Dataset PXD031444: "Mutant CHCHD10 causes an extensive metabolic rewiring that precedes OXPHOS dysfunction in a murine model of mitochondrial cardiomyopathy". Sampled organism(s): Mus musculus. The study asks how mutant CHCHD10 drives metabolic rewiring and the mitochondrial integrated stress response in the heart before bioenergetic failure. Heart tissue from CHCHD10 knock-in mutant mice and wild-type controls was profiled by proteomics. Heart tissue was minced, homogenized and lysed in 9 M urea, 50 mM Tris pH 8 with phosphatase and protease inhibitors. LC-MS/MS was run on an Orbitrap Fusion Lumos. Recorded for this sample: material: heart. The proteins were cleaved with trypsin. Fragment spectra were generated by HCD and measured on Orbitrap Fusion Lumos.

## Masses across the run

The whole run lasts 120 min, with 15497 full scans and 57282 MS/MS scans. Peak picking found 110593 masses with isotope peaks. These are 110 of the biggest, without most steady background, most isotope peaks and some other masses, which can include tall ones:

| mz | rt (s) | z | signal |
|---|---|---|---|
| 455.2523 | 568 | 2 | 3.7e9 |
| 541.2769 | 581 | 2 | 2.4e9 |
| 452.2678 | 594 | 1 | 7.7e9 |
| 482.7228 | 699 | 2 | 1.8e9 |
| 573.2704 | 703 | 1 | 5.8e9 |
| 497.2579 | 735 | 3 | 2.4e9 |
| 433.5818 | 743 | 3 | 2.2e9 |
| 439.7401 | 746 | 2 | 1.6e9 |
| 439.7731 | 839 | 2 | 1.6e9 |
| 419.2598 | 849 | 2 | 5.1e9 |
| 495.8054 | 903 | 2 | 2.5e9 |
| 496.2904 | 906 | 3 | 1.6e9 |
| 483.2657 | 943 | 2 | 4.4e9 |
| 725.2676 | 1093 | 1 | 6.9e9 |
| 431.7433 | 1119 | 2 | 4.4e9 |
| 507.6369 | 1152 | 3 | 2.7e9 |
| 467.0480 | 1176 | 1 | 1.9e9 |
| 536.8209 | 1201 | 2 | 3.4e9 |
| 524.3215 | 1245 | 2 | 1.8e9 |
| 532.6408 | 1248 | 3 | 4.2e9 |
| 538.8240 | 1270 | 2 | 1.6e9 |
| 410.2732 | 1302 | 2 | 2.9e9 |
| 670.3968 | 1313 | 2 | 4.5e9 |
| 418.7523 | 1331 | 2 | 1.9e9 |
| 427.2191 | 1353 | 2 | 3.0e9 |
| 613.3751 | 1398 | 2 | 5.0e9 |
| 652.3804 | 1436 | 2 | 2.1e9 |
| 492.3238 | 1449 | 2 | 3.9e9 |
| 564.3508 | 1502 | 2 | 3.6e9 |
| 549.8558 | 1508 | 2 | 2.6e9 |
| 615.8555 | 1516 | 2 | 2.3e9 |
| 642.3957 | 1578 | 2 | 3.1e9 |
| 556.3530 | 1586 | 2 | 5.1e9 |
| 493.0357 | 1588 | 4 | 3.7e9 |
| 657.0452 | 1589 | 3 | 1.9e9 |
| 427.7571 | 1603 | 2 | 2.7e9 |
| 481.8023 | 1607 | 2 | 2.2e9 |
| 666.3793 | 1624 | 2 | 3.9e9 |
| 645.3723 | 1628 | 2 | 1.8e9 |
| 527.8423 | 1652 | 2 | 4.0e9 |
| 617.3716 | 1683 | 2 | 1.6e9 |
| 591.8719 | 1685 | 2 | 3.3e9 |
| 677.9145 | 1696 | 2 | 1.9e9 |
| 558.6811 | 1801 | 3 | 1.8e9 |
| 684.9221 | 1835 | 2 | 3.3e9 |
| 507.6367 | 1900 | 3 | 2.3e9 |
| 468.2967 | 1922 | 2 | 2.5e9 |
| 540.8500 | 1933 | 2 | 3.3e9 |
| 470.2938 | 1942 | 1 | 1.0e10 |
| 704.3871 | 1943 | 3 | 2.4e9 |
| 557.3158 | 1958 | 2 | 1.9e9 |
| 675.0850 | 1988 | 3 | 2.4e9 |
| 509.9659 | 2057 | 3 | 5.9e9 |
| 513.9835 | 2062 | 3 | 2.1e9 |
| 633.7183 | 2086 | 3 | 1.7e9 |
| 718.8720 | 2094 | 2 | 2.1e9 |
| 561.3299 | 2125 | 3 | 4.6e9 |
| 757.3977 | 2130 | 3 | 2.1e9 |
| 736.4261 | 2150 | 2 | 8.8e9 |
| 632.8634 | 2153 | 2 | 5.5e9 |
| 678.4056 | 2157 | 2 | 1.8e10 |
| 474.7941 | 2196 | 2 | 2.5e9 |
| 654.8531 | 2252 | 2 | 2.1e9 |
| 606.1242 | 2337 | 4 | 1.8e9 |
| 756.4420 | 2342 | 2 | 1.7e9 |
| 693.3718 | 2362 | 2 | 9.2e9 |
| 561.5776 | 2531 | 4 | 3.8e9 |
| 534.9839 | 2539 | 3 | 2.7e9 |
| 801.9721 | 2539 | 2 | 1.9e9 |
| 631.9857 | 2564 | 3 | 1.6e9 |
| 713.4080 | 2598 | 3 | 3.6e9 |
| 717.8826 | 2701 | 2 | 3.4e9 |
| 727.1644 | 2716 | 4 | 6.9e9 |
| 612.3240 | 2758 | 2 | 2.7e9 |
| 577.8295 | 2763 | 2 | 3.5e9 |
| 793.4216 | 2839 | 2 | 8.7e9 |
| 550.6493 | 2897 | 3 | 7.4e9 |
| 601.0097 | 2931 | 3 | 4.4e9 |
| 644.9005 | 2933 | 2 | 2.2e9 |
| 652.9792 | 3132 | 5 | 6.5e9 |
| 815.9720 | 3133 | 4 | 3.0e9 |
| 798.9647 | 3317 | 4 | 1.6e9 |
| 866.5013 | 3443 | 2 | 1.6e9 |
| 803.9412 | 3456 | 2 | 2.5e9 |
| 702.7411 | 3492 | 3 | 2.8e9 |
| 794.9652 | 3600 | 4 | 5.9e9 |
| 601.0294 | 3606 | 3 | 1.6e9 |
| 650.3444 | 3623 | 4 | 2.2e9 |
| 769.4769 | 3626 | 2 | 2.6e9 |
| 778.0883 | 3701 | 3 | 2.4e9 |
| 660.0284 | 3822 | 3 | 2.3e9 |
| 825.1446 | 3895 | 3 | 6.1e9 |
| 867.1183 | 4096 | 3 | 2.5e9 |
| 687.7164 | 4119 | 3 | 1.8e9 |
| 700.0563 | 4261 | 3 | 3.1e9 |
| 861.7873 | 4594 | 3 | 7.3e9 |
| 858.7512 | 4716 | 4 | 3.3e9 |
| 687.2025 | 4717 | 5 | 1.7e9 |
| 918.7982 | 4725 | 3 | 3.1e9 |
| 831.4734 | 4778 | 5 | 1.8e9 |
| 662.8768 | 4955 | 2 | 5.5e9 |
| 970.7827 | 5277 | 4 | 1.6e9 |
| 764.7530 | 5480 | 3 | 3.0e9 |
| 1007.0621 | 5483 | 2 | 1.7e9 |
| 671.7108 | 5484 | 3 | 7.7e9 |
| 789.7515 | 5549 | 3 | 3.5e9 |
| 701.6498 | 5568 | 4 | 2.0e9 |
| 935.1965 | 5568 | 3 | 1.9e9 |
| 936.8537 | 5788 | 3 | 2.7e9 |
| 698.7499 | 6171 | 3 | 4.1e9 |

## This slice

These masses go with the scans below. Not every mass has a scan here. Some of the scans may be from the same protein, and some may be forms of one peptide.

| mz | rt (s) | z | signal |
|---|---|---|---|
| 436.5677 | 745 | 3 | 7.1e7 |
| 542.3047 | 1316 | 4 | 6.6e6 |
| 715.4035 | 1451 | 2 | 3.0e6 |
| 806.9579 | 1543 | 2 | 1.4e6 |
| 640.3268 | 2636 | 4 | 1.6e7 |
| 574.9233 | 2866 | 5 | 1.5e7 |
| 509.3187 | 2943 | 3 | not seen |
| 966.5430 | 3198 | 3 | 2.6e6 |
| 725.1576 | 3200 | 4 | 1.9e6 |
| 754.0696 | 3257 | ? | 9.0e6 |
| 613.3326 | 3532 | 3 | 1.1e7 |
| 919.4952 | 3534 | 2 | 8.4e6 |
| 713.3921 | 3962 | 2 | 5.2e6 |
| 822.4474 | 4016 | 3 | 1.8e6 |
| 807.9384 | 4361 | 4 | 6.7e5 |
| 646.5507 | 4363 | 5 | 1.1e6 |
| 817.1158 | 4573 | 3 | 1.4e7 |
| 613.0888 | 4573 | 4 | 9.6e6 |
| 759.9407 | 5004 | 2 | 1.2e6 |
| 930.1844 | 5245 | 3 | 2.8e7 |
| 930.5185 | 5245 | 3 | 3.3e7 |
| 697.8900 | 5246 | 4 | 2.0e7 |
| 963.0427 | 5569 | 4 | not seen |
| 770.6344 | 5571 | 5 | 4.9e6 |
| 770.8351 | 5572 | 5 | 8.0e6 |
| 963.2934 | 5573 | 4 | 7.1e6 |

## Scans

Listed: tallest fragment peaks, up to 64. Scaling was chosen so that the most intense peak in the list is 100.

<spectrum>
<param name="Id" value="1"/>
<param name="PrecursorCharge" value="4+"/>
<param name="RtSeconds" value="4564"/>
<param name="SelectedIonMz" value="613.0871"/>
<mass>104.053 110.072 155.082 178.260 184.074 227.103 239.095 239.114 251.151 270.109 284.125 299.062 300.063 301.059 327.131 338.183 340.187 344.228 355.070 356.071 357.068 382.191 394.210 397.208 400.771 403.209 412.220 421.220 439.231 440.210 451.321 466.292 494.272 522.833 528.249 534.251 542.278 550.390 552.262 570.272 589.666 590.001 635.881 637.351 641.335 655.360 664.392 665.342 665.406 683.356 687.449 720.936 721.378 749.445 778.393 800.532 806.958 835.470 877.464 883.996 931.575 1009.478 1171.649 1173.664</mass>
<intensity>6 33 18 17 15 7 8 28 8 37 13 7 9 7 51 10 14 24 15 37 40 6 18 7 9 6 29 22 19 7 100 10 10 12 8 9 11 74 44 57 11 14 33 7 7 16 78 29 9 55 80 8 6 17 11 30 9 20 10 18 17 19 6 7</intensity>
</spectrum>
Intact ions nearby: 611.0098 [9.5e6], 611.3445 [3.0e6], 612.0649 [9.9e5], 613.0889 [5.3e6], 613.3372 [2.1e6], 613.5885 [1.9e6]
Fragment ions: {"451.321": "y1", "550.390": "y2", "687.449": "y3", "344.228": "y3^2+", "800.532": "y4", "400.771": "y4^2+", "931.575": "y5", "466.292": "y5^2+", "522.833": "y6^2+", "635.881": "y8^2+", "664.392": "y9^2+", "720.936": "y10^2+", "749.445": "y11^2+", "806.958": "y12^2+", "835.470": "y13^2+", "883.996": "y14^2+", "589.666": "y14^3+", "239.114": "b2", "338.183": "b3", "439.231": "b4", "570.272": "b5", "683.356": "b6", "1009.478": "b10", "421.220": "b4-H2O", "552.262": "b5-H2O", "665.342": "b6-H2O", "542.278": "a5", "655.360": "a6", "155.082": "internal PG", "227.103": "internal PE", "251.151": "internal LH", "270.109": "internal PGD", "284.125": "internal GPE", "327.131": "internal PGDG", "340.187": "internal PEL", "382.191": "internal MLH", "397.208": "internal IGPE", "104.053": "M immonium", "110.072": "H immonium", "590.001": "y14^3+ isotope"}
Best hit: HTVTMIPGDGIGPELMLHVK[+304.2071], 99%
Source protein: Isocitrate dehydrogenase [NAD] subunit gamma 1, mitochondrial (Idh3g, P70404)

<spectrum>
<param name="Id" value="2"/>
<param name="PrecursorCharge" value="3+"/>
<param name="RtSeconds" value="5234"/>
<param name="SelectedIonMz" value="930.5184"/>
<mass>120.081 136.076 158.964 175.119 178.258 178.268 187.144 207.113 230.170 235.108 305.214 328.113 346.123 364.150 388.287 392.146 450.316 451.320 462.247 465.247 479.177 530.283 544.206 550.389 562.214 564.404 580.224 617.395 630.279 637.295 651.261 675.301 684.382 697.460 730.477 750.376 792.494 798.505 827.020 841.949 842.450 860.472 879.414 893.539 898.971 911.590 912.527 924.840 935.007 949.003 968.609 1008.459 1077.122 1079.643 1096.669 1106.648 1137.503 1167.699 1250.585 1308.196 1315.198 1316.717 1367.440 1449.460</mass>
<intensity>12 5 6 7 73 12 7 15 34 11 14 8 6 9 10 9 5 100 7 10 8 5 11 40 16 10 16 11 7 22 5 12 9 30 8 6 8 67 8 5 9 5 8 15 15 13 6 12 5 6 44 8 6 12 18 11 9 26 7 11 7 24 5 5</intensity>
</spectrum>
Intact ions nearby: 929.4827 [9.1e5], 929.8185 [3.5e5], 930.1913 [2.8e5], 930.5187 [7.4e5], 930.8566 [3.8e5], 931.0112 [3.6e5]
Fragment ions: {"451.320": "y1", "564.404": "y2", "792.494": "y4", "893.539": "y5", "1106.648": "y7", "465.247": "b1", "637.295": "b3", "750.376": "b4", "879.414": "b5", "1008.459": "b6", "1137.503": "b7", "1250.585": "b8", "841.949": "b9^2+", "898.971": "b10^2+", "305.214": "cleaved tag", "842.450": "b9^2+ isotope"}
Best hit: [+304.2071]-C[+57.0215]GDLEEELK[+304.2071]NVTNNLK[+304.2071] picked at isotope +1, 99%
Source protein: Tropomyosin alpha-4 chain (Tpm4, Q6IRU2)

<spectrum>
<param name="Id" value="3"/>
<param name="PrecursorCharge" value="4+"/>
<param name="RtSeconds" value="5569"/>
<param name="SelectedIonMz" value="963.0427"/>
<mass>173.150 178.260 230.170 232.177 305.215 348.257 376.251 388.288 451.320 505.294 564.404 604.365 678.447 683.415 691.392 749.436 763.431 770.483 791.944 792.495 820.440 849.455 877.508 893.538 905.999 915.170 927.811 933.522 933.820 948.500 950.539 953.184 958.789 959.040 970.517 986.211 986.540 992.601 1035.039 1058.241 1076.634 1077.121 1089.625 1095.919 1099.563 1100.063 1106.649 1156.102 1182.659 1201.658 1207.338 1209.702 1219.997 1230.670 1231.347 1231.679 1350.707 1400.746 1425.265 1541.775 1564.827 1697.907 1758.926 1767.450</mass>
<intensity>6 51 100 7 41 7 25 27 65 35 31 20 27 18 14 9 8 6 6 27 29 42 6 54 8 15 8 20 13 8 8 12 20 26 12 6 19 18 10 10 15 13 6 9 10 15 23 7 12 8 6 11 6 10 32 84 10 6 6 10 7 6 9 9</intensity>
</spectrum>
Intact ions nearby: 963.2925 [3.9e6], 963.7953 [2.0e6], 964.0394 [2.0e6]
Fragment ions: {"451.320": "y1", "564.404": "y2", "678.447": "y3", "792.495": "y4", "893.538": "y5", "992.601": "y6", "1106.649": "y7", "1076.634": "y13^2+", "376.251": "b1", "505.294": "b2", "604.365": "b3", "691.392": "b4", "820.440": "b5", "933.522": "b6", "683.415": "b7^2+", "763.431": "b8^2+", "791.944": "b9^2+", "1697.907": "b10", "849.455": "b10^2+", "905.999": "b11^2+", "970.517": "b12^2+", "1035.039": "b13^2+", "1099.563": "b14^2+", "1156.102": "b15^2+", "915.170": "b16^3+", "953.184": "b17^3+", "986.211": "b18^3+", "1095.919": "b21^3+", "1089.625": "y7-NH3", "348.257": "a1", "958.789": "p-NH3^4+", "305.215": "cleaved tag", "959.040": "p-NH3^4+ isotope", "986.540": "b18^3+ isotope", "1100.063": "b14^2+ isotope"}
Best hit: [+304.2071]-AEVSELK[+304.2071]C[+57.0215]GDLEEELK[+304.2071]NVTNNLK[+304.2071], 99%
Source protein: Tropomyosin alpha-4 chain (Tpm4, Q6IRU2)

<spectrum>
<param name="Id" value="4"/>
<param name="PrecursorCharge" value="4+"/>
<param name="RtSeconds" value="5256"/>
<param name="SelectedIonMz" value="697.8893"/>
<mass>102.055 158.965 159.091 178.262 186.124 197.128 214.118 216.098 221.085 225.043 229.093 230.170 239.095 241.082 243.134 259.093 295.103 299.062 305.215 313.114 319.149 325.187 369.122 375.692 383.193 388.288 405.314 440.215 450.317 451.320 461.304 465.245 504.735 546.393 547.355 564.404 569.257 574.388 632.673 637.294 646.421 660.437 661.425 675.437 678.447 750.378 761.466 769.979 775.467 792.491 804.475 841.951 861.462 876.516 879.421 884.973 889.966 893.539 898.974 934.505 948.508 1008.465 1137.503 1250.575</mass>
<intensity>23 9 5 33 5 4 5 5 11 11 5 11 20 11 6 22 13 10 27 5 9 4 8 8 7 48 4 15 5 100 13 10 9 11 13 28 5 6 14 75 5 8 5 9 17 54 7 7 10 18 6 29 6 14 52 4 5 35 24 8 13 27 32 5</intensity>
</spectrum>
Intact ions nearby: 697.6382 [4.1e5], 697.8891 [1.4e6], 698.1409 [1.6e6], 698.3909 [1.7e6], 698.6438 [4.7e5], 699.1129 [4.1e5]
Against scan 3, this peptide measures about 1060.61 Da lighter. The peaks in common include that scan's y1, y2, y3, y4 and y5. Shifted by that mass: that scan's b10 to 637.294 (b3 here).
Fragment ions: {"451.320": "y1", "564.404": "y2", "678.447": "y3", "792.491": "y4", "893.539": "y5", "769.979": "y8^2+", "465.245": "b1", "637.294": "b3", "750.378": "b4", "879.421": "b5", "1008.465": "b6", "1137.503": "b7", "841.951": "b9^2+", "898.974": "b10^2+", "948.508": "b11^2+", "546.393": "y2-H2O", "660.437": "y3-H2O", "661.425": "y3-NH3", "775.467": "y4-NH3", "876.516": "y5-NH3", "761.466": "y8-NH3^2+", "889.966": "b10-H2O^2+", "186.124": "internal NV-CO", "214.118": "internal NV", "216.098": "internal TN", "229.093": "internal NN", "241.082": "internal EE-H2O", "243.134": "internal LE", "259.093": "internal EE", "547.355": "internal K[+304.2071]N", "646.421": "internal K[+304.2071]NV", "675.437": "internal ELK[+304.2071]", "804.475": "internal EELK[+304.2071]", "102.055": "E immonium", "305.215": "cleaved tag"}
Best hit: [+304.2071]-C[+57.0215]GDLEEELK[+304.2071]NVTNNLK[+304.2071], 99%
Source protein: Tropomyosin alpha-4 chain (Tpm4, Q6IRU2)

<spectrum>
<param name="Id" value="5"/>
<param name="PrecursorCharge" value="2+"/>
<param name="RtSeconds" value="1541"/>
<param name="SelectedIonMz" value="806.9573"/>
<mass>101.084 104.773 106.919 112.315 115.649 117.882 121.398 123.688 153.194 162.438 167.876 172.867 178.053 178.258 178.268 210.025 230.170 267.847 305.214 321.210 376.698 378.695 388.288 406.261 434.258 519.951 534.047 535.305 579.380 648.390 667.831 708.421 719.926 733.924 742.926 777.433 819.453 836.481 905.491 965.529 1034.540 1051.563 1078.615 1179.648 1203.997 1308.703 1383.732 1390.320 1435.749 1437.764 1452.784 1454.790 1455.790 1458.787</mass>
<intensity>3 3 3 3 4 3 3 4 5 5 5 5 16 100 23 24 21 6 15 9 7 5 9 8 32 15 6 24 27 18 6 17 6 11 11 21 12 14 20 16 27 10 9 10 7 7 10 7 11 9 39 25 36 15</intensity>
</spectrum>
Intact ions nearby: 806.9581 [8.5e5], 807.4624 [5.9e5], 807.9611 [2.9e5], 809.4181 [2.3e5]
Fragment ions: {"579.380": "y2", "708.421": "y3", "836.481": "y4", "965.529": "y5", "1078.615": "y6", "1179.648": "y7", "434.258": "b1", "535.305": "b2", "648.390": "b3", "777.433": "b4", "905.491": "b5", "1034.540": "b6", "733.924": "b7^2+", "819.453": "y4-NH3", "406.261": "a1", "305.214": "cleaved tag"}
Best hit: [+304.2071]-ETIEQEK[+304.2071]Q, 99%
Source protein: Thymosin beta-4 (Tmsb4x, P20065)

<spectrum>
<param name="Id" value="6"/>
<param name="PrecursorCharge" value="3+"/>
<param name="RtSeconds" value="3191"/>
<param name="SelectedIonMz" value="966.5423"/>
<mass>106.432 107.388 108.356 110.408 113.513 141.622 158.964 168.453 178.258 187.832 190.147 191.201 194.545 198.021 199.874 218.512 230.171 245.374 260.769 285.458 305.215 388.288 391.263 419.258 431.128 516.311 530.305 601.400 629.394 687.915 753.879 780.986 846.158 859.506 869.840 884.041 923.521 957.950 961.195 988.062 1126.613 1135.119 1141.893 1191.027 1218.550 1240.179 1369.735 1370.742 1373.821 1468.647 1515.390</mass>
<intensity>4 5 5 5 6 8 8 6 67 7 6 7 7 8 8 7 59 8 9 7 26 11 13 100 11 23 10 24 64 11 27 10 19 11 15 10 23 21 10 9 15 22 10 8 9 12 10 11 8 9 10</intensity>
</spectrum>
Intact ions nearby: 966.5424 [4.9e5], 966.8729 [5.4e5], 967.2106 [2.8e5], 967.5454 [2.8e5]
Fragment ions: {"923.521": "y6", "1135.119": "y15^2+", "1240.179": "y17^2+", "419.258": "b1", "516.311": "b2", "629.394": "b3", "687.915": "b7^2+", "859.506": "b10^2+", "988.062": "b12^2+", "753.879": "y11-NH3^2+", "1126.613": "y15-NH3^2+", "391.263": "a1", "601.400": "a3", "305.215": "cleaved tag"}
Best hit: [+304.2071]-NPLPSK[+304.2071]ETIEQEK[+304.2071]QAGES, 90%
Source protein: Thymosin beta-4 (Tmsb4x, P20065)

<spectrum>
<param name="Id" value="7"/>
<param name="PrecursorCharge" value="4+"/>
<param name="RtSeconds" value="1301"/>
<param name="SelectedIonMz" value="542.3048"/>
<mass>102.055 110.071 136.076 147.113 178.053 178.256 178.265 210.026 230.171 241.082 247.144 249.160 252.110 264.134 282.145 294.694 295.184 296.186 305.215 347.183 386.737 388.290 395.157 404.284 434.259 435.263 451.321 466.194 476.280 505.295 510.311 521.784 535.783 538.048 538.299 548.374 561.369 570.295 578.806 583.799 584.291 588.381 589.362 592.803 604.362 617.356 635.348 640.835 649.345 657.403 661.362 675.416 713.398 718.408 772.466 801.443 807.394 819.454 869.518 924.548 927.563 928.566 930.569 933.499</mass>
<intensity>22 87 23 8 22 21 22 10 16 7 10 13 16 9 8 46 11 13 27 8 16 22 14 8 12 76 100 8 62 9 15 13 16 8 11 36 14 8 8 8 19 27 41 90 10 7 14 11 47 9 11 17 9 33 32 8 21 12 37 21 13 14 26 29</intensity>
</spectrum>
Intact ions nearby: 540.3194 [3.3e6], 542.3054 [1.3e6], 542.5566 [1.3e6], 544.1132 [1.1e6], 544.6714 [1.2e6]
Fragment ions: {"451.321": "y1", "588.381": "y2", "294.694": "y2^2+", "675.416": "y3", "772.466": "y4", "386.737": "y4^2+", "869.518": "y5", "435.263": "y5^2+", "617.356": "y8^2+", "476.280": "b2", "589.362": "b3", "718.408": "b4", "819.454": "b5", "933.499": "b6", "535.783": "b7^2+", "592.803": "b8^2+", "649.345": "b9^2+", "657.403": "y3-H2O", "801.443": "b5-H2O", "583.799": "b8-H2O^2+", "584.291": "b8-NH3^2+", "640.835": "b9-NH3^2+", "561.369": "a3", "538.048": "p-NH3^4+", "252.110": "internal NH", "264.134": "internal PPS-H2O", "282.145": "internal PPS", "102.055": "E immonium", "110.071": "H immonium", "305.215": "cleaved tag", "538.299": "p-NH3^4+ isotope"}
Best hit: [+304.2071]-GNIETNHNLPPSHK[+304.2071], 99%
Source protein: Isocitrate dehydrogenase [NAD] subunit gamma 1, mitochondrial (Idh3g, P70404)

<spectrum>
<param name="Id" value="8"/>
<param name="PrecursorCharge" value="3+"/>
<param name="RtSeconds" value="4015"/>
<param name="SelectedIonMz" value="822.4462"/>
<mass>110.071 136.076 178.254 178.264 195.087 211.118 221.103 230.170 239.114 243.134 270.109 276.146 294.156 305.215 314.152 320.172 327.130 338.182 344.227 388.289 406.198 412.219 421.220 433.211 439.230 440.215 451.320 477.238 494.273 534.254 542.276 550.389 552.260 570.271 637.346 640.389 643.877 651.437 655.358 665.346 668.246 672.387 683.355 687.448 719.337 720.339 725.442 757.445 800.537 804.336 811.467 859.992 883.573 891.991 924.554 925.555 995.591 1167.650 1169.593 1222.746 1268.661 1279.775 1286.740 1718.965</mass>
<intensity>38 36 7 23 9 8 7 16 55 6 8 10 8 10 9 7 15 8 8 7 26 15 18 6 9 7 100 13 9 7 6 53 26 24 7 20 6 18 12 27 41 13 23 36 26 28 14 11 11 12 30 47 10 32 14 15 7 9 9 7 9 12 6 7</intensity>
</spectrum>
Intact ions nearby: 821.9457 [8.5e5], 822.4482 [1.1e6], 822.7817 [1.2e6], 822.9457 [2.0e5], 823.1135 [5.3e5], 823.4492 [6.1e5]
Relative to scan 1, this peptide measures about 16.00 Da heavier. Shared peaks include that scan's b4, b5, b6, y1, y2, y3, y3^2+ and y4. Shifted by that mass, divided by the ion's charge: that scan's y8^2+ to 643.877, y9^2+ to 672.387, y11^2+ to 757.445, y14^2+ to 891.991.
Fragment ions: {"451.320": "y1", "550.389": "y2", "687.448": "y3", "344.227": "y3^2+", "800.537": "y4", "1286.740": "y8", "643.877": "y8^2+", "672.387": "y9^2+", "757.445": "y11^2+", "891.991": "y14^2+", "239.114": "b2", "338.182": "b3", "439.230": "b4", "570.271": "b5", "683.355": "b6", "883.573": "y5-CH4SO", "1222.746": "y8-CH4SO", "1279.775": "y9-CH4SO", "640.389": "y9-CH4SO^2+", "725.442": "y11-CH4SO^2+", "859.992": "y14-CH4SO^2+", "221.103": "b2-H2O", "320.172": "b3-H2O", "421.220": "b4-H2O", "552.260": "b5-H2O", "665.346": "b6-H2O", "211.118": "a2", "542.276": "a5", "655.358": "a6", "243.134": "internal EL", "270.109": "internal PGD", "327.130": "internal PGDG", "433.211": "internal TVTM", "440.215": "internal PGDGI", "110.071": "H immonium", "305.215": "cleaved tag"}
Best hit: HTVTMIPGDGIGPELM[+15.9949]LHVK[+304.2071], 90%; or HTVTMIPGDGIGP[+15.9949]ELMLHVK[+304.2071], 5%
The site of the modification is ambiguous.
Source protein: Isocitrate dehydrogenase [NAD] subunit gamma 1, mitochondrial (Idh3g, P70404)

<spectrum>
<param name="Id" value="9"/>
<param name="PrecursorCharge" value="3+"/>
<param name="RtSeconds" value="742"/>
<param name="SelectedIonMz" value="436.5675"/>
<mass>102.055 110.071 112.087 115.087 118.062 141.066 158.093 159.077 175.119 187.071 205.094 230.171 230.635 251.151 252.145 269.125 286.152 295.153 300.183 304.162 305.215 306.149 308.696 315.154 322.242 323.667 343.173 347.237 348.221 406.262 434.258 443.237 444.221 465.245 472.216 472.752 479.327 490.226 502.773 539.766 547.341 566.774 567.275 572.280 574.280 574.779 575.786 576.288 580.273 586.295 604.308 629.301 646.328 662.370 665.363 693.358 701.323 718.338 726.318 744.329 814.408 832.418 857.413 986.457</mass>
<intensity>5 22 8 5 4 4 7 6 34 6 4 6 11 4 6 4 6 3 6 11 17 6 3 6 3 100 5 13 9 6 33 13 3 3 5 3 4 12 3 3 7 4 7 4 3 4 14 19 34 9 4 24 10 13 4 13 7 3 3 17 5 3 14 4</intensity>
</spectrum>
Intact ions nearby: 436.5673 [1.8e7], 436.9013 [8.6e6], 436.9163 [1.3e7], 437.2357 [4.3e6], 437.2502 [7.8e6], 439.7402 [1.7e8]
Fragment ions: {"175.119": "y1", "304.162": "y2", "230.635": "y3^2+", "295.153": "y4^2+", "646.328": "y5", "323.667": "y5^2+", "434.258": "b1", "547.341": "b2", "662.370": "b3", "502.773": "b6^2+", "158.093": "y1-NH3", "286.152": "y2-H2O", "443.237": "y3-NH3", "572.280": "y4-NH3", "629.301": "y5-NH3", "315.154": "y5-NH3^2+", "744.329": "y6-NH3", "857.413": "y7-NH3", "406.262": "a1", "159.077": "internal GE-CO", "187.071": "internal GE", "343.173": "internal GER", "472.216": "internal GERE", "102.055": "E immonium", "112.087": "R-NH3 immonium", "305.215": "cleaved tag"}
Best hit: [+304.2071]-ELDGERER, 99%
Source protein: Tropomyosin alpha-4 chain (Tpm4, Q6IRU2)

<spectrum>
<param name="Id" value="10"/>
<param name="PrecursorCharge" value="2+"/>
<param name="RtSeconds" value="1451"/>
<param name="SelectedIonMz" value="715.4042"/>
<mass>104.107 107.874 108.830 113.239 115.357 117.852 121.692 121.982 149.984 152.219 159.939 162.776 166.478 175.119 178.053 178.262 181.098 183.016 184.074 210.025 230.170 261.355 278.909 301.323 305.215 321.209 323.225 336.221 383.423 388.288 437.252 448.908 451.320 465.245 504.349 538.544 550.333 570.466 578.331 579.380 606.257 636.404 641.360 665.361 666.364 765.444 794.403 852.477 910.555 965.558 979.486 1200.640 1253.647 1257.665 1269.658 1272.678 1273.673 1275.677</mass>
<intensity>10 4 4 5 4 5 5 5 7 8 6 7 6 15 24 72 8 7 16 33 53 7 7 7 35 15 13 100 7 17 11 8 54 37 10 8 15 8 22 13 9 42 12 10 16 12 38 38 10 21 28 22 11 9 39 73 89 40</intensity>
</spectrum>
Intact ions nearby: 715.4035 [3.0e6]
Fragment ions: {"451.320": "y1", "579.380": "y2", "636.404": "y3", "765.444": "y4", "852.477": "y5", "965.558": "y6", "465.245": "b1", "578.331": "b2", "665.361": "b3", "794.403": "b4", "979.486": "b6", "437.252": "a1", "550.333": "a2", "305.215": "cleaved tag"}
Best hit: [+304.2071]-C[+57.0215]ISEGQK[+304.2071], 99%
Source protein: Cell growth-regulating nucleolar protein (Lyar, Q08288)

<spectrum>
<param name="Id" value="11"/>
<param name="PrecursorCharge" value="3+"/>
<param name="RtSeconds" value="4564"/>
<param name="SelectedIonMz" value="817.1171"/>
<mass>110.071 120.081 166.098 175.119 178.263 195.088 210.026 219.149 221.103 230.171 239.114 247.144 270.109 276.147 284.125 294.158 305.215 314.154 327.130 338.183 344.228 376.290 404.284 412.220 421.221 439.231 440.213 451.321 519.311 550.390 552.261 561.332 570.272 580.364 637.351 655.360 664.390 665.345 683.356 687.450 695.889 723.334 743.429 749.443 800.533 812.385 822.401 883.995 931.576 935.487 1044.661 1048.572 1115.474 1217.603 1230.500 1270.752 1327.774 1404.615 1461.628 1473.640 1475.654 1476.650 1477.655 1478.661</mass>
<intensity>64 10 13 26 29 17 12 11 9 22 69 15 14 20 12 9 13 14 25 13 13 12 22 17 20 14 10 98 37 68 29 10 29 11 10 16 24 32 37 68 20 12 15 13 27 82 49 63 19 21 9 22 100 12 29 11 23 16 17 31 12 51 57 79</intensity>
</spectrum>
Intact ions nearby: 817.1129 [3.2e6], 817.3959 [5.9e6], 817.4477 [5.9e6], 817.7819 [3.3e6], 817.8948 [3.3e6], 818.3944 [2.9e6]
Same neutral mass as scan 1, in a different charge state and at about the same time. Shared peaks include that scan's y2, y3, y3^2+, y4, y5, y9^2+, y11^2+ and y14^2+.
Fragment ions: {"451.321": "y1", "550.390": "y2", "687.450": "y3", "344.228": "y3^2+", "800.533": "y4", "931.576": "y5", "1044.661": "y6", "1270.752": "y8", "1327.774": "y9", "664.390": "y9^2+", "749.443": "y11^2+", "883.995": "y14^2+", "239.114": "b2", "338.183": "b3", "439.231": "b4", "570.272": "b5", "683.356": "b6", "221.103": "b2-H2O", "421.221": "b4-H2O", "552.261": "b5-H2O", "665.345": "b6-H2O", "655.360": "a6", "270.109": "internal PGD", "284.125": "internal GPE", "327.130": "internal PGDG", "440.213": "internal PGDGI", "110.071": "H immonium", "305.215": "cleaved tag"}
Best hit: HTVTMIPGDGIGPELMLHVK[+304.2071], 99%
Source protein: Isocitrate dehydrogenase [NAD] subunit gamma 1, mitochondrial (Idh3g, P70404)

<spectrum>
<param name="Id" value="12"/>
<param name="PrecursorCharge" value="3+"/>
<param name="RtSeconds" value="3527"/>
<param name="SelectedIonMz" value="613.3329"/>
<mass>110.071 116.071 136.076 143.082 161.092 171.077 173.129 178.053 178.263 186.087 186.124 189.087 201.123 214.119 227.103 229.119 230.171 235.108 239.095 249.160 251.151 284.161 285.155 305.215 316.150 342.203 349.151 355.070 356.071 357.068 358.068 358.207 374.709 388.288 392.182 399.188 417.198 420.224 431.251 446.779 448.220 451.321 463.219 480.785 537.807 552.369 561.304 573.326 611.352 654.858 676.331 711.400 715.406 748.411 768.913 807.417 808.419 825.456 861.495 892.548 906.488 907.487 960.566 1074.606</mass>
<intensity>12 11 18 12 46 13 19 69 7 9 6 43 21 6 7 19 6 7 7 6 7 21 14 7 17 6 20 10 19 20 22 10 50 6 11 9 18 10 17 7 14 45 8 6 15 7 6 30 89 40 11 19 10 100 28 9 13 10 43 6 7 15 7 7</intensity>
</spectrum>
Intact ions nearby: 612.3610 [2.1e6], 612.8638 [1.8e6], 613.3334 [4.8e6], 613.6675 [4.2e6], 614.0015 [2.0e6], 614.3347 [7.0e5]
Fragment ions: {"451.321": "y1", "611.352": "y2", "748.411": "y3", "374.709": "y3^2+", "861.495": "y4", "431.251": "y4^2+", "960.566": "y5", "480.785": "y5^2+", "1074.606": "y6", "537.807": "y6^2+", "573.326": "y7^2+", "654.858": "y8^2+", "711.400": "y9^2+", "768.913": "y10^2+", "825.456": "y11^2+", "189.087": "b2", "417.198": "b4", "171.077": "b2-H2O", "284.161": "b3-H2O", "399.188": "b4-H2O", "161.092": "a2", "173.129": "internal SL-CO", "186.087": "internal AN", "186.124": "internal NV-CO", "201.123": "internal SL", "214.119": "internal NV", "229.119": "internal LD", "235.108": "internal YA", "251.151": "internal IH", "285.155": "internal ANV", "316.150": "internal SLD", "342.203": "internal LDL", "349.151": "internal YAN", "392.182": "internal DLY", "448.220": "internal YANV", "463.219": "internal DLYA", "110.071": "H immonium", "136.076": "Y immonium", "305.215": "cleaved tag"}
Best hit: TSLDLYANVIHC[+57.0215]K[+304.2071], 99%
Source protein: Isocitrate dehydrogenase [NAD] subunit gamma 1, mitochondrial (Idh3g, P70404)

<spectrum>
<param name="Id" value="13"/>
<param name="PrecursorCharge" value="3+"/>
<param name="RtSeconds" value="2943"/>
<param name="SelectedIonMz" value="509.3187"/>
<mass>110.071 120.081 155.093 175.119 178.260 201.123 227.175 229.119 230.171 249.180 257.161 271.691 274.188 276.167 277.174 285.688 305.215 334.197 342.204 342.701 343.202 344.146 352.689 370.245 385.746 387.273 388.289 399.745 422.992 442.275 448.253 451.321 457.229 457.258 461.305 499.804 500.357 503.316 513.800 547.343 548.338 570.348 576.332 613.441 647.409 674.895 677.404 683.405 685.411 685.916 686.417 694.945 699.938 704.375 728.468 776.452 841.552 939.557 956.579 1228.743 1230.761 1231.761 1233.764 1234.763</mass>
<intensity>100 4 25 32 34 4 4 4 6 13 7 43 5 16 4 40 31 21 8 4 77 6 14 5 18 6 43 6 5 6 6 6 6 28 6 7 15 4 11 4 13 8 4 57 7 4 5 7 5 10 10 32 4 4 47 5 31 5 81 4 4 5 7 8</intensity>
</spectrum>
Fragment ions: {"175.119": "y1", "274.188": "y2", "387.273": "y3", "500.357": "y4", "613.441": "y5", "728.468": "y6", "841.552": "y7", "956.579": "y8", "694.945": "y9^2+", "285.688": "b2^2+", "343.202": "b3^2+", "399.745": "b4^2+", "457.258": "b5^2+", "513.800": "b6^2+", "257.161": "y2-NH3", "370.245": "y3-NH3", "939.557": "y8-NH3", "277.174": "b2-NH3^2+", "334.197": "b3-H2O^2+", "448.253": "b5-H2O^2+", "503.316": "p-H2O^3+", "201.123": "internal DI-CO", "227.175": "internal IL", "229.119": "internal DI", "342.204": "internal IDI", "344.146": "internal DID", "457.229": "internal DIDI", "548.338": "internal K[+304.2071]D", "776.452": "internal K[+304.2071]DID", "110.071": "H immonium", "305.215": "cleaved tag"}
Best hit: HK[+304.2071]DIDILIVR, 99%
Source protein: Isocitrate dehydrogenase [NAD] subunit gamma 1, mitochondrial (Idh3g, P70404)

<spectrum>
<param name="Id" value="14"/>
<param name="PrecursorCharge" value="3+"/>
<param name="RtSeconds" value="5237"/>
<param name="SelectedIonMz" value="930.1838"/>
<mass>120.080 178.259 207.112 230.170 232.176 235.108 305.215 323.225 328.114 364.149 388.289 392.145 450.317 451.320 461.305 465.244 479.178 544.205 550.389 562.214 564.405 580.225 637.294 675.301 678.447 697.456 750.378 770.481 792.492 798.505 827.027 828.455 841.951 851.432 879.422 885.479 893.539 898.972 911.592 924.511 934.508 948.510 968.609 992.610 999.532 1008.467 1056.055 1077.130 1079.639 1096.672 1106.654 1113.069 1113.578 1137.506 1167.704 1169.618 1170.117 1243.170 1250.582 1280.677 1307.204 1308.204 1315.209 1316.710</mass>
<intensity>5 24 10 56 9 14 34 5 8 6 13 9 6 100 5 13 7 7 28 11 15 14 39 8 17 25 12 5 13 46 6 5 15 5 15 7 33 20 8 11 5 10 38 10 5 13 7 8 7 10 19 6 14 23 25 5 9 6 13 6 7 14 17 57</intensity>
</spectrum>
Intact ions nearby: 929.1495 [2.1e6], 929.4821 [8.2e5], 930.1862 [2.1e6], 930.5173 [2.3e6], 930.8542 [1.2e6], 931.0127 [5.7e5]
The same neutral mass as scan 4, in a different charge state and at about the same time. Shared peaks include that scan's b9^2+, b10^2+, b11^2+, y1, y2, y3, y4 and y5.
Fragment ions: {"451.320": "y1", "564.405": "y2", "678.447": "y3", "792.492": "y4", "893.539": "y5", "992.610": "y6", "1106.654": "y7", "465.244": "b1", "637.294": "b3", "750.378": "b4", "879.422": "b5", "1008.467": "b6", "1137.506": "b7", "1250.582": "b8", "841.951": "b9^2+", "898.972": "b10^2+", "948.510": "b11^2+", "1056.055": "b13^2+", "1113.069": "b14^2+", "1169.618": "b15^2+", "851.432": "a5", "924.511": "p-NH3^3+", "305.215": "cleaved tag", "1113.578": "b14^2+ isotope", "1170.117": "b15^2+ isotope"}
Best hit: [+304.2071]-C[+57.0215]GDLEEELK[+304.2071]NVTNNLK[+304.2071], 99%
Source protein: Tropomyosin alpha-4 chain (Tpm4, Q6IRU2)

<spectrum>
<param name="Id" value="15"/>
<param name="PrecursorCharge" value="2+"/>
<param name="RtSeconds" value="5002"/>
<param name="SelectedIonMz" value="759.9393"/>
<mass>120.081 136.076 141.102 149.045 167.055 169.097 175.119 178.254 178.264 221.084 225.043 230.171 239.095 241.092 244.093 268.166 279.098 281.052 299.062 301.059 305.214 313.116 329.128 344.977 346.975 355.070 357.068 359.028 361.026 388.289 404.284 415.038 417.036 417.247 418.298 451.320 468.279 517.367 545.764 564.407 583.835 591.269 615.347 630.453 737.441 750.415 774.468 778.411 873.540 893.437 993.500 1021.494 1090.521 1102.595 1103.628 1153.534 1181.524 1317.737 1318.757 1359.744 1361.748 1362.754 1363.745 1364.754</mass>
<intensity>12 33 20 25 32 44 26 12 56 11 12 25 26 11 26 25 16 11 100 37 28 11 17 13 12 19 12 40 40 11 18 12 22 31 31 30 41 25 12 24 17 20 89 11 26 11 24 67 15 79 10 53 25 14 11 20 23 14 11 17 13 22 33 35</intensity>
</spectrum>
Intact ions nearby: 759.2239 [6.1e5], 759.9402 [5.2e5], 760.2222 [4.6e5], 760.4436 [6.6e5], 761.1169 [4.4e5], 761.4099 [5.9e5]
Fragment ions: none
Best hit: not identified

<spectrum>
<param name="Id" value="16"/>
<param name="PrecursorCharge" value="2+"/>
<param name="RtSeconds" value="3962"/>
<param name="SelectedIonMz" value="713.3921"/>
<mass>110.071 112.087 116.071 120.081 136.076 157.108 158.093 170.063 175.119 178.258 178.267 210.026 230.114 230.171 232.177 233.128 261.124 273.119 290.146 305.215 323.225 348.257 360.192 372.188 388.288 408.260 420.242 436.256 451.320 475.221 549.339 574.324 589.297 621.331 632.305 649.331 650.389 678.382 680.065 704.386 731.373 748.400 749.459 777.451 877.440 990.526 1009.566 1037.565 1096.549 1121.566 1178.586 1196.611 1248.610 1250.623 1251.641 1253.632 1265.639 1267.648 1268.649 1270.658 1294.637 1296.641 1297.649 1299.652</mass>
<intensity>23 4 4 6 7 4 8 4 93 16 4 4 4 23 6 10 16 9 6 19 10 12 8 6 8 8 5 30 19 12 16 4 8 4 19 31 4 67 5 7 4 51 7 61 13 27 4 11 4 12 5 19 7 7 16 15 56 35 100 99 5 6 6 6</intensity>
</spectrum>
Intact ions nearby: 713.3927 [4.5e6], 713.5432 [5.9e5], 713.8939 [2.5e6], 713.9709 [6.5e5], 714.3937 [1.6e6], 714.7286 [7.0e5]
Fragment ions: {"175.119": "y1", "290.146": "y2", "649.331": "y5", "748.400": "y6", "877.440": "y7", "990.526": "y8", "436.256": "b1", "549.339": "b2", "678.382": "b3", "777.451": "b4", "1037.565": "b6", "157.108": "y1-H2O", "158.093": "y1-NH3", "273.119": "y2-NH3", "372.188": "y3-NH3", "632.305": "y5-NH3", "731.373": "y6-NH3", "408.260": "a1", "650.389": "a3", "749.459": "a4", "1009.566": "a6", "704.386": "p-H2O^2+", "233.128": "internal PY-CO", "261.124": "internal PY", "360.192": "internal VPY", "475.221": "internal PYVD", "112.087": "R-NH3 immonium", "136.076": "Y immonium", "305.215": "cleaved tag"}
Best hit: [+304.2071]-MLEVPYVDR, 99%
Source protein: Coagulation factor X (F10, O88947)

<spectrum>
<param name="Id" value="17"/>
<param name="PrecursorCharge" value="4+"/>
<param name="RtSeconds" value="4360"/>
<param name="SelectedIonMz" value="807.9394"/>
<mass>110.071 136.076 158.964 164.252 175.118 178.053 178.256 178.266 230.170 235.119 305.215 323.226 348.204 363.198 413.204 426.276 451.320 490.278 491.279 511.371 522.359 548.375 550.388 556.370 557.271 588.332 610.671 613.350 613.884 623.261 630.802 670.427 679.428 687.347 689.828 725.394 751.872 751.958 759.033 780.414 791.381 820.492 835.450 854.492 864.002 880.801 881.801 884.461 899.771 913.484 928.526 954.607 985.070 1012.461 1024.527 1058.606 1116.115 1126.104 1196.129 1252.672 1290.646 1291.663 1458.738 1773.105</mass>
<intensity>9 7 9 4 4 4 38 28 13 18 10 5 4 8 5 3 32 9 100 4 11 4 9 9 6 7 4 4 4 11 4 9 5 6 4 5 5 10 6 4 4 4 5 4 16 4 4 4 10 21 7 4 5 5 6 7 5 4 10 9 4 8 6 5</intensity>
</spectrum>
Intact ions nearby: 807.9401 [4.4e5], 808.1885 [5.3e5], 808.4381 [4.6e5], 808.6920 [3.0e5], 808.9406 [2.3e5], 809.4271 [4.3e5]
Fragment ions: {"451.320": "y1", "550.388": "y2", "679.428": "y3", "556.370": "y4^2+", "613.884": "y5^2+", "670.427": "y6^2+", "751.958": "y7^2+", "820.492": "y8^2+", "864.002": "y9^2+", "928.526": "y10^2+", "985.070": "y11^2+", "1058.606": "y12^2+", "1116.115": "y13^2+", "1196.129": "y14^2+", "1252.672": "y15^2+", "835.450": "y15^3+", "913.484": "y17^3+", "491.279": "b2", "588.332": "b3", "725.394": "b4", "363.198": "b4^2+", "557.271": "b7^2+", "630.802": "b8^2+", "687.347": "b9^2+", "751.872": "b10^2+", "235.119": "internal PH", "348.204": "internal PHL", "623.261": "internal PHLC[+57.0215]D", "110.071": "H immonium", "136.076": "Y immonium", "305.215": "cleaved tag"}
Best hit: [+304.2071]-ADPHLC[+57.0215]DFLESHYLDK[+304.2071]EVK[+304.2071], 99%
Source protein: Ferritin (Q3UCL5)

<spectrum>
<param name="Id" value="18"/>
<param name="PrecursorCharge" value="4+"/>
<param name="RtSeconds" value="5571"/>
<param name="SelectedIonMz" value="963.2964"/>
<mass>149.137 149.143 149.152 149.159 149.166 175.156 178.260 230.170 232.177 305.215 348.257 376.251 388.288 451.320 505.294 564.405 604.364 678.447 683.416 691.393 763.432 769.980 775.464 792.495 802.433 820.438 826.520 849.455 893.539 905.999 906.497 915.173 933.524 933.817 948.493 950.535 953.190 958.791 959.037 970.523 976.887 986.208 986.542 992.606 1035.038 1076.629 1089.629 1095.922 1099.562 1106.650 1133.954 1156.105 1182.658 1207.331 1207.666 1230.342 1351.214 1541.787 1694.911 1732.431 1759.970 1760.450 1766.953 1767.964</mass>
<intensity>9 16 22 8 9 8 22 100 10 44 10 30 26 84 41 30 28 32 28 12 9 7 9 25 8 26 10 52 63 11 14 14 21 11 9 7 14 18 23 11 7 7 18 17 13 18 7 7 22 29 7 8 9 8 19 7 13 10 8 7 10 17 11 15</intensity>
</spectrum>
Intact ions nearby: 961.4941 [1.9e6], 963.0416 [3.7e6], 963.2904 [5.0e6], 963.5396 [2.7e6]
Fragment ions: {"451.320": "y1", "564.405": "y2", "678.447": "y3", "792.495": "y4", "893.539": "y5", "992.606": "y6", "1106.650": "y7", "769.980": "y8^2+", "826.520": "y9^2+", "1076.629": "y13^2+", "376.251": "b1", "505.294": "b2", "604.364": "b3", "691.393": "b4", "820.438": "b5", "933.524": "b6", "683.416": "b7^2+", "763.432": "b8^2+", "849.455": "b10^2+", "905.999": "b11^2+", "970.523": "b12^2+", "1035.038": "b13^2+", "1099.562": "b14^2+", "1156.105": "b15^2+", "915.173": "b16^3+", "953.190": "b17^3+", "986.208": "b18^3+", "1095.922": "b21^3+", "775.464": "y4-NH3", "1089.629": "y7-NH3", "802.433": "b5-H2O", "348.257": "a1", "958.791": "p-NH3^4+", "305.215": "cleaved tag", "906.497": "b11^2+ isotope", "959.037": "p-NH3^4+ isotope", "986.542": "b18^3+ isotope"}
Best hit: [+304.2071]-AEVSELK[+304.2071]C[+57.0215]GDLEEELK[+304.2071]NVTNNLK[+304.2071] picked at isotope +1, 99%
Source protein: Tropomyosin alpha-4 chain (Tpm4, Q6IRU2)

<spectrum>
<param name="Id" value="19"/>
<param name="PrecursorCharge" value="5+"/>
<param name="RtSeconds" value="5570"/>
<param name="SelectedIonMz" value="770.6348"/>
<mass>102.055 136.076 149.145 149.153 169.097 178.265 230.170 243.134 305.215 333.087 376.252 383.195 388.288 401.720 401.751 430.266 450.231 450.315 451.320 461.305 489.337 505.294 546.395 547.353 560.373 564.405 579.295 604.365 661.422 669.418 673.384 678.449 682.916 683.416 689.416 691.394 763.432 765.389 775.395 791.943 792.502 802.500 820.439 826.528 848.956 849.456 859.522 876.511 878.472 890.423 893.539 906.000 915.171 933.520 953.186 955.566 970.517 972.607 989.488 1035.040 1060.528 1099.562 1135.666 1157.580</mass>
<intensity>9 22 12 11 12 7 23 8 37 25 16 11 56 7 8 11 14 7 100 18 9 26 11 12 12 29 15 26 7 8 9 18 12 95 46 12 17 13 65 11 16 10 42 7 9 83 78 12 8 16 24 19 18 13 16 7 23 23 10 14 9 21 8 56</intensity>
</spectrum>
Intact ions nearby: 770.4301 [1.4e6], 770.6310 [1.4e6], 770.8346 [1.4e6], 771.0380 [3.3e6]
Same neutral mass as scan 3, in a different charge state and at about the same time. Shared peaks include that scan's b13^2+, b14^2+, b16^3+, b17^3+, y1, y2, y3 and y5.
Fragment ions: {"451.320": "y1", "564.405": "y2", "678.449": "y3", "893.539": "y5", "826.528": "y9^2+", "955.566": "y11^2+", "376.252": "b1", "505.294": "b2", "604.365": "b3", "691.394": "b4", "820.439": "b5", "933.520": "b6", "683.416": "b7^2+", "763.432": "b8^2+", "791.943": "b9^2+", "849.456": "b10^2+", "906.000": "b11^2+", "970.517": "b12^2+", "1035.040": "b13^2+", "1099.562": "b14^2+", "915.171": "b16^3+", "953.186": "b17^3+", "546.395": "y2-H2O", "661.422": "y3-NH3", "876.511": "y5-NH3", "673.384": "b4-H2O", "243.134": "internal EL", "333.087": "internal C[+57.0215]GD", "547.353": "internal K[+304.2071]N", "765.389": "internal K[+304.2071]C[+57.0215]GD", "102.055": "E immonium", "305.215": "cleaved tag"}
Best hit: [+304.2071]-AEVSELK[+304.2071]C[+57.0215]GDLEEELK[+304.2071]NVTNNLK[+304.2071], 99%
Source protein: Tropomyosin alpha-4 chain (Tpm4, Q6IRU2)

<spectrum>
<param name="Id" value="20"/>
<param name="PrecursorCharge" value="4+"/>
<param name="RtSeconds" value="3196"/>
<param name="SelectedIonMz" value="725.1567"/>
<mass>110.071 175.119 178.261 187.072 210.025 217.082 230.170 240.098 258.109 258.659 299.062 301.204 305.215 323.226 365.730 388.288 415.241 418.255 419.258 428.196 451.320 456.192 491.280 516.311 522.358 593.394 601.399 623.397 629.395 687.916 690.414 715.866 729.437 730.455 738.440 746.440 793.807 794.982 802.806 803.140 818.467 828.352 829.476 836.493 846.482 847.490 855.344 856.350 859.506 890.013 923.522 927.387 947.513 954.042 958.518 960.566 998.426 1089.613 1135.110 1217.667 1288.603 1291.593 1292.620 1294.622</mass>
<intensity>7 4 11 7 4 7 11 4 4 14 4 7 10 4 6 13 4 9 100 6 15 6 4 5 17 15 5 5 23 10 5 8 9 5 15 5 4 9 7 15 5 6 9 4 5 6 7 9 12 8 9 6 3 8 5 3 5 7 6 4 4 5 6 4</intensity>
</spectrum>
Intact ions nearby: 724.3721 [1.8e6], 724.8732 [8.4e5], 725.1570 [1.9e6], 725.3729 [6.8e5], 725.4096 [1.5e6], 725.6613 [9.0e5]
Same neutral mass as scan 6, at another charge and at about the same time. Shared peaks include scan 6's b1, b2, b3, b7^2+, b10^2+, y6 and y15^2+.
Fragment ions: {"923.522": "y6", "1135.110": "y15^2+", "419.258": "b1", "516.311": "b2", "629.395": "b3", "623.397": "b6^2+", "687.916": "b7^2+", "738.440": "b8^2+", "794.982": "b9^2+", "859.506": "b10^2+", "803.140": "b13^3+", "217.082": "y2-H2O", "1292.620": "y9-NH3", "729.437": "b8-H2O^2+", "601.399": "a3", "187.072": "internal GE", "240.098": "internal EQ-H2O", "258.109": "internal EQ", "690.414": "internal QEK[+304.2071]", "746.440": "internal PSK[+304.2071]E", "818.467": "internal QEK[+304.2071]Q", "847.490": "internal PSK[+304.2071]ET", "960.566": "internal PSK[+304.2071]ETI", "305.215": "cleaved tag"}
Best hit: [+304.2071]-NPLPSK[+304.2071]ETIEQEK[+304.2071]QAGES, 99%
Source protein: Thymosin beta-4 (Tmsb4x, P20065)

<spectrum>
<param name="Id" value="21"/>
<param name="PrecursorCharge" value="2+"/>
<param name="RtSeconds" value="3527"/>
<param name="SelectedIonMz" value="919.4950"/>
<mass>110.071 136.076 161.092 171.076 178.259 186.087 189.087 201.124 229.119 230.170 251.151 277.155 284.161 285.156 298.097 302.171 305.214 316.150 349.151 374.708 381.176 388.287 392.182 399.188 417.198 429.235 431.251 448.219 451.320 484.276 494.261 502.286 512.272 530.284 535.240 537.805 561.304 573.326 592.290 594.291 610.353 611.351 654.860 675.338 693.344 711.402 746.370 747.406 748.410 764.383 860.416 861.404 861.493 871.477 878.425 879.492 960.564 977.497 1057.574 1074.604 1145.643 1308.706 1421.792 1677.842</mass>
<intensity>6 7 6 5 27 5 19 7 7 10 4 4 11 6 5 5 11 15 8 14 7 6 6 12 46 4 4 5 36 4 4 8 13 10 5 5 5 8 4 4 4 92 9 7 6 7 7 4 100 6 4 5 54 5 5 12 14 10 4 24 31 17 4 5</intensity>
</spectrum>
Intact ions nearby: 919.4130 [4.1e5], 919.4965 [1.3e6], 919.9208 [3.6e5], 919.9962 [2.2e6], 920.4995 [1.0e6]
The same neutral mass as scan 12, in a different charge state and at about the same time. The peaks in common include scan 12's y3, y4, y5, y6, y6^2+, y7^2+, y8^2+ and y9^2+.
Fragment ions: {"451.320": "y1", "611.351": "y2", "748.410": "y3", "861.493": "y4", "960.564": "y5", "1074.604": "y6", "537.805": "y6^2+", "1145.643": "y7", "573.326": "y7^2+", "1308.706": "y8", "654.860": "y8^2+", "1421.792": "y9", "711.402": "y9^2+", "189.087": "b2", "302.171": "b3", "417.198": "b4", "530.284": "b5", "693.344": "b6", "764.383": "b7", "878.425": "b8", "977.497": "b9", "1057.574": "y6-NH3", "171.076": "b2-H2O", "284.161": "b3-H2O", "399.188": "b4-H2O", "512.272": "b5-H2O", "675.338": "b6-H2O", "746.370": "b7-H2O", "860.416": "b8-H2O", "861.404": "b8-NH3", "161.092": "a2", "502.286": "a5", "186.087": "internal AN", "201.124": "internal SL", "229.119": "internal LD", "251.151": "internal IH", "277.155": "internal LY", "285.156": "internal ANV", "298.097": "internal HC[+57.0215]", "316.150": "internal SLD", "349.151": "internal YAN", "392.182": "internal DLY", "429.235": "internal SLDL", "448.219": "internal YANV", "110.071": "H immonium", "136.076": "Y immonium", "305.214": "cleaved tag"}
Best hit: TSLDLYANVIHC[+57.0215]K[+304.2071], 99%
Source protein: Isocitrate dehydrogenase [NAD] subunit gamma 1, mitochondrial (Idh3g, P70404)

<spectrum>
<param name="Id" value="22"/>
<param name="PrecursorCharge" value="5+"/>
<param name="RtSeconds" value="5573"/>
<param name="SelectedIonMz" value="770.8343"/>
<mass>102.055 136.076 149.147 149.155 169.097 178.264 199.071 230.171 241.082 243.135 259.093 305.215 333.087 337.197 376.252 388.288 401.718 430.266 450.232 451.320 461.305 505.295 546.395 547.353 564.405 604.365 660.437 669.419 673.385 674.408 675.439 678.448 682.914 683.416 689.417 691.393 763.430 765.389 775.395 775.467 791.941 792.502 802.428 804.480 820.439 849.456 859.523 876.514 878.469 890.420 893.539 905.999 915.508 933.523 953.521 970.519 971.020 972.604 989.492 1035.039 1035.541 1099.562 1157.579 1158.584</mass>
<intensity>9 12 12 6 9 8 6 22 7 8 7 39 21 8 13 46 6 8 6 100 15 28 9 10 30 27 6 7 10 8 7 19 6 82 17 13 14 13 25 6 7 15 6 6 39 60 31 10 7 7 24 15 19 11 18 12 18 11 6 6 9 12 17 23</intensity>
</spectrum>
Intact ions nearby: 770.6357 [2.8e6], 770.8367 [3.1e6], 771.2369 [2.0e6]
Fragment ions: {"451.320": "y1", "564.405": "y2", "678.448": "y3", "893.539": "y5", "376.252": "b1", "505.295": "b2", "604.365": "b3", "691.393": "b4", "820.439": "b5", "933.523": "b6", "683.416": "b7^2+", "763.430": "b8^2+", "791.941": "b9^2+", "849.456": "b10^2+", "905.999": "b11^2+", "970.519": "b12^2+", "1035.039": "b13^2+", "1099.562": "b14^2+", "546.395": "y2-H2O", "660.437": "y3-H2O", "775.467": "y4-NH3", "876.514": "y5-NH3", "673.385": "b4-H2O", "802.428": "b5-H2O", "915.508": "b6-H2O", "674.408": "b7-H2O^2+", "241.082": "internal EE-H2O", "243.135": "internal EL", "259.093": "internal EE", "333.087": "internal C[+57.0215]GD", "547.353": "internal K[+304.2071]N", "675.439": "internal ELK[+304.2071]", "765.389": "internal K[+304.2071]C[+57.0215]GD", "804.480": "internal EELK[+304.2071]", "102.055": "E immonium", "305.215": "cleaved tag", "971.020": "b12^2+ isotope", "1035.541": "b13^2+ isotope"}
Best hit: [+304.2071]-AEVSELK[+304.2071]C[+57.0215]GDLEEELK[+304.2071]NVTNNLK[+304.2071] picked at isotope +1, 65%; or [+304.2071]-AEVSELK[+304.2071]C[+57.0215]GDLEEELK[+304.2071]N[+0.9840]VTNNLK[+304.2071], 20%
Deamidation and a 13C precursor both add about 1 Da.
Source protein: Tropomyosin alpha-4 chain (Tpm4, Q6IRU2)

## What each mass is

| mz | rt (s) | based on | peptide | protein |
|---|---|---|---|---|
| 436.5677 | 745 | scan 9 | [+304.2071]-ELDGERER | Tpm4 |
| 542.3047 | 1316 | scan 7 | [+304.2071]-GNIETNHNLPPSHK[+304.2071] | Idh3g |
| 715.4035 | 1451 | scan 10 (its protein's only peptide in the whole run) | [+304.2071]-C[+57.0215]ISEGQK[+304.2071] | Lyar (rests on one peptide) |
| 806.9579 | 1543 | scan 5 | [+304.2071]-ETIEQEK[+304.2071]Q | Tmsb4x |
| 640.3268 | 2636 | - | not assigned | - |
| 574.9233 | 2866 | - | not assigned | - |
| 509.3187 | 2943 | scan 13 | HK[+304.2071]DIDILIVR | Idh3g |
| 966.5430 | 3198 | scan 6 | [+304.2071]-NPLPSK[+304.2071]ETIEQEK[+304.2071]QAGES | Tmsb4x |
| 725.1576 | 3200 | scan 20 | [+304.2071]-NPLPSK[+304.2071]ETIEQEK[+304.2071]QAGES | Tmsb4x |
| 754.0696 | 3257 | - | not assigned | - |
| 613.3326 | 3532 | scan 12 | TSLDLYANVIHC[+57.0215]K[+304.2071] | Idh3g |
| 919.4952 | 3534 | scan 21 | TSLDLYANVIHC[+57.0215]K[+304.2071] | Idh3g |
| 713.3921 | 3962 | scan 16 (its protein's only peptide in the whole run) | [+304.2071]-MLEVPYVDR | F10 (rests on one peptide) |
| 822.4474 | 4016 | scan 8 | HTVTMIPGDGIGPELM[+15.9949]LHVK[+304.2071] (site uncertain) | Idh3g |
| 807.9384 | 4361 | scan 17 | [+304.2071]-ADPHLC[+57.0215]DFLESHYLDK[+304.2071]EVK[+304.2071] | Ferritin (Q3UCL5) |
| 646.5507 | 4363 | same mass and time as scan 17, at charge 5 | [+304.2071]-ADPHLC[+57.0215]DFLESHYLDK[+304.2071]EVK[+304.2071] | Ferritin (Q3UCL5) |
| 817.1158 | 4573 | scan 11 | HTVTMIPGDGIGPELMLHVK[+304.2071] | Idh3g |
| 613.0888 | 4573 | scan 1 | HTVTMIPGDGIGPELMLHVK[+304.2071] | Idh3g |
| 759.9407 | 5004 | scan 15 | not assigned | - |
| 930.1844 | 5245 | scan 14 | [+304.2071]-C[+57.0215]GDLEEELK[+304.2071]NVTNNLK[+304.2071] | Tpm4 |
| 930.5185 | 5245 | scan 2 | [+304.2071]-C[+57.0215]GDLEEELK[+304.2071]NVTNNLK[+304.2071] picked at isotope +1 | Tpm4 |
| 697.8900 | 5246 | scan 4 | [+304.2071]-C[+57.0215]GDLEEELK[+304.2071]NVTNNLK[+304.2071] | Tpm4 |
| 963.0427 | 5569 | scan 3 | [+304.2071]-AEVSELK[+304.2071]C[+57.0215]GDLEEELK[+304.2071]NVTNNLK[+304.2071] | Tpm4 |
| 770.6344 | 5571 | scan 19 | [+304.2071]-AEVSELK[+304.2071]C[+57.0215]GDLEEELK[+304.2071]NVTNNLK[+304.2071] | Tpm4 |
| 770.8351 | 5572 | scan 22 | [+304.2071]-AEVSELK[+304.2071]C[+57.0215]GDLEEELK[+304.2071]NVTNNLK[+304.2071] picked at isotope +1 (uncertain) | Tpm4 |
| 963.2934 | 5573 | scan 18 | [+304.2071]-AEVSELK[+304.2071]C[+57.0215]GDLEEELK[+304.2071]NVTNNLK[+304.2071] picked at isotope +1 | Tpm4 |

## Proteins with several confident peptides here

- Scans 1, 7, 8, 11, 12, 13 and 21: 4 peptides of Isocitrate dehydrogenase [NAD] subunit gamma 1, mitochondrial (Idh3g, P70404). These scans cover residues 55-74, 116-129, 137-149 and 158-167 of its 393 residues.
- Scans 2, 3, 4, 9, 14, 18, 19 and 22: 3 peptides of Tropomyosin alpha-4 chain (Tpm4, Q6IRU2). These scans cover residues 34-41 and 147-169 of its 248 residues.
- Scans 5, 6 and 20: 2 peptides of Thymosin beta-4 (Tmsb4x, P20065). These scans cover residues 33-50 of its 50 residues.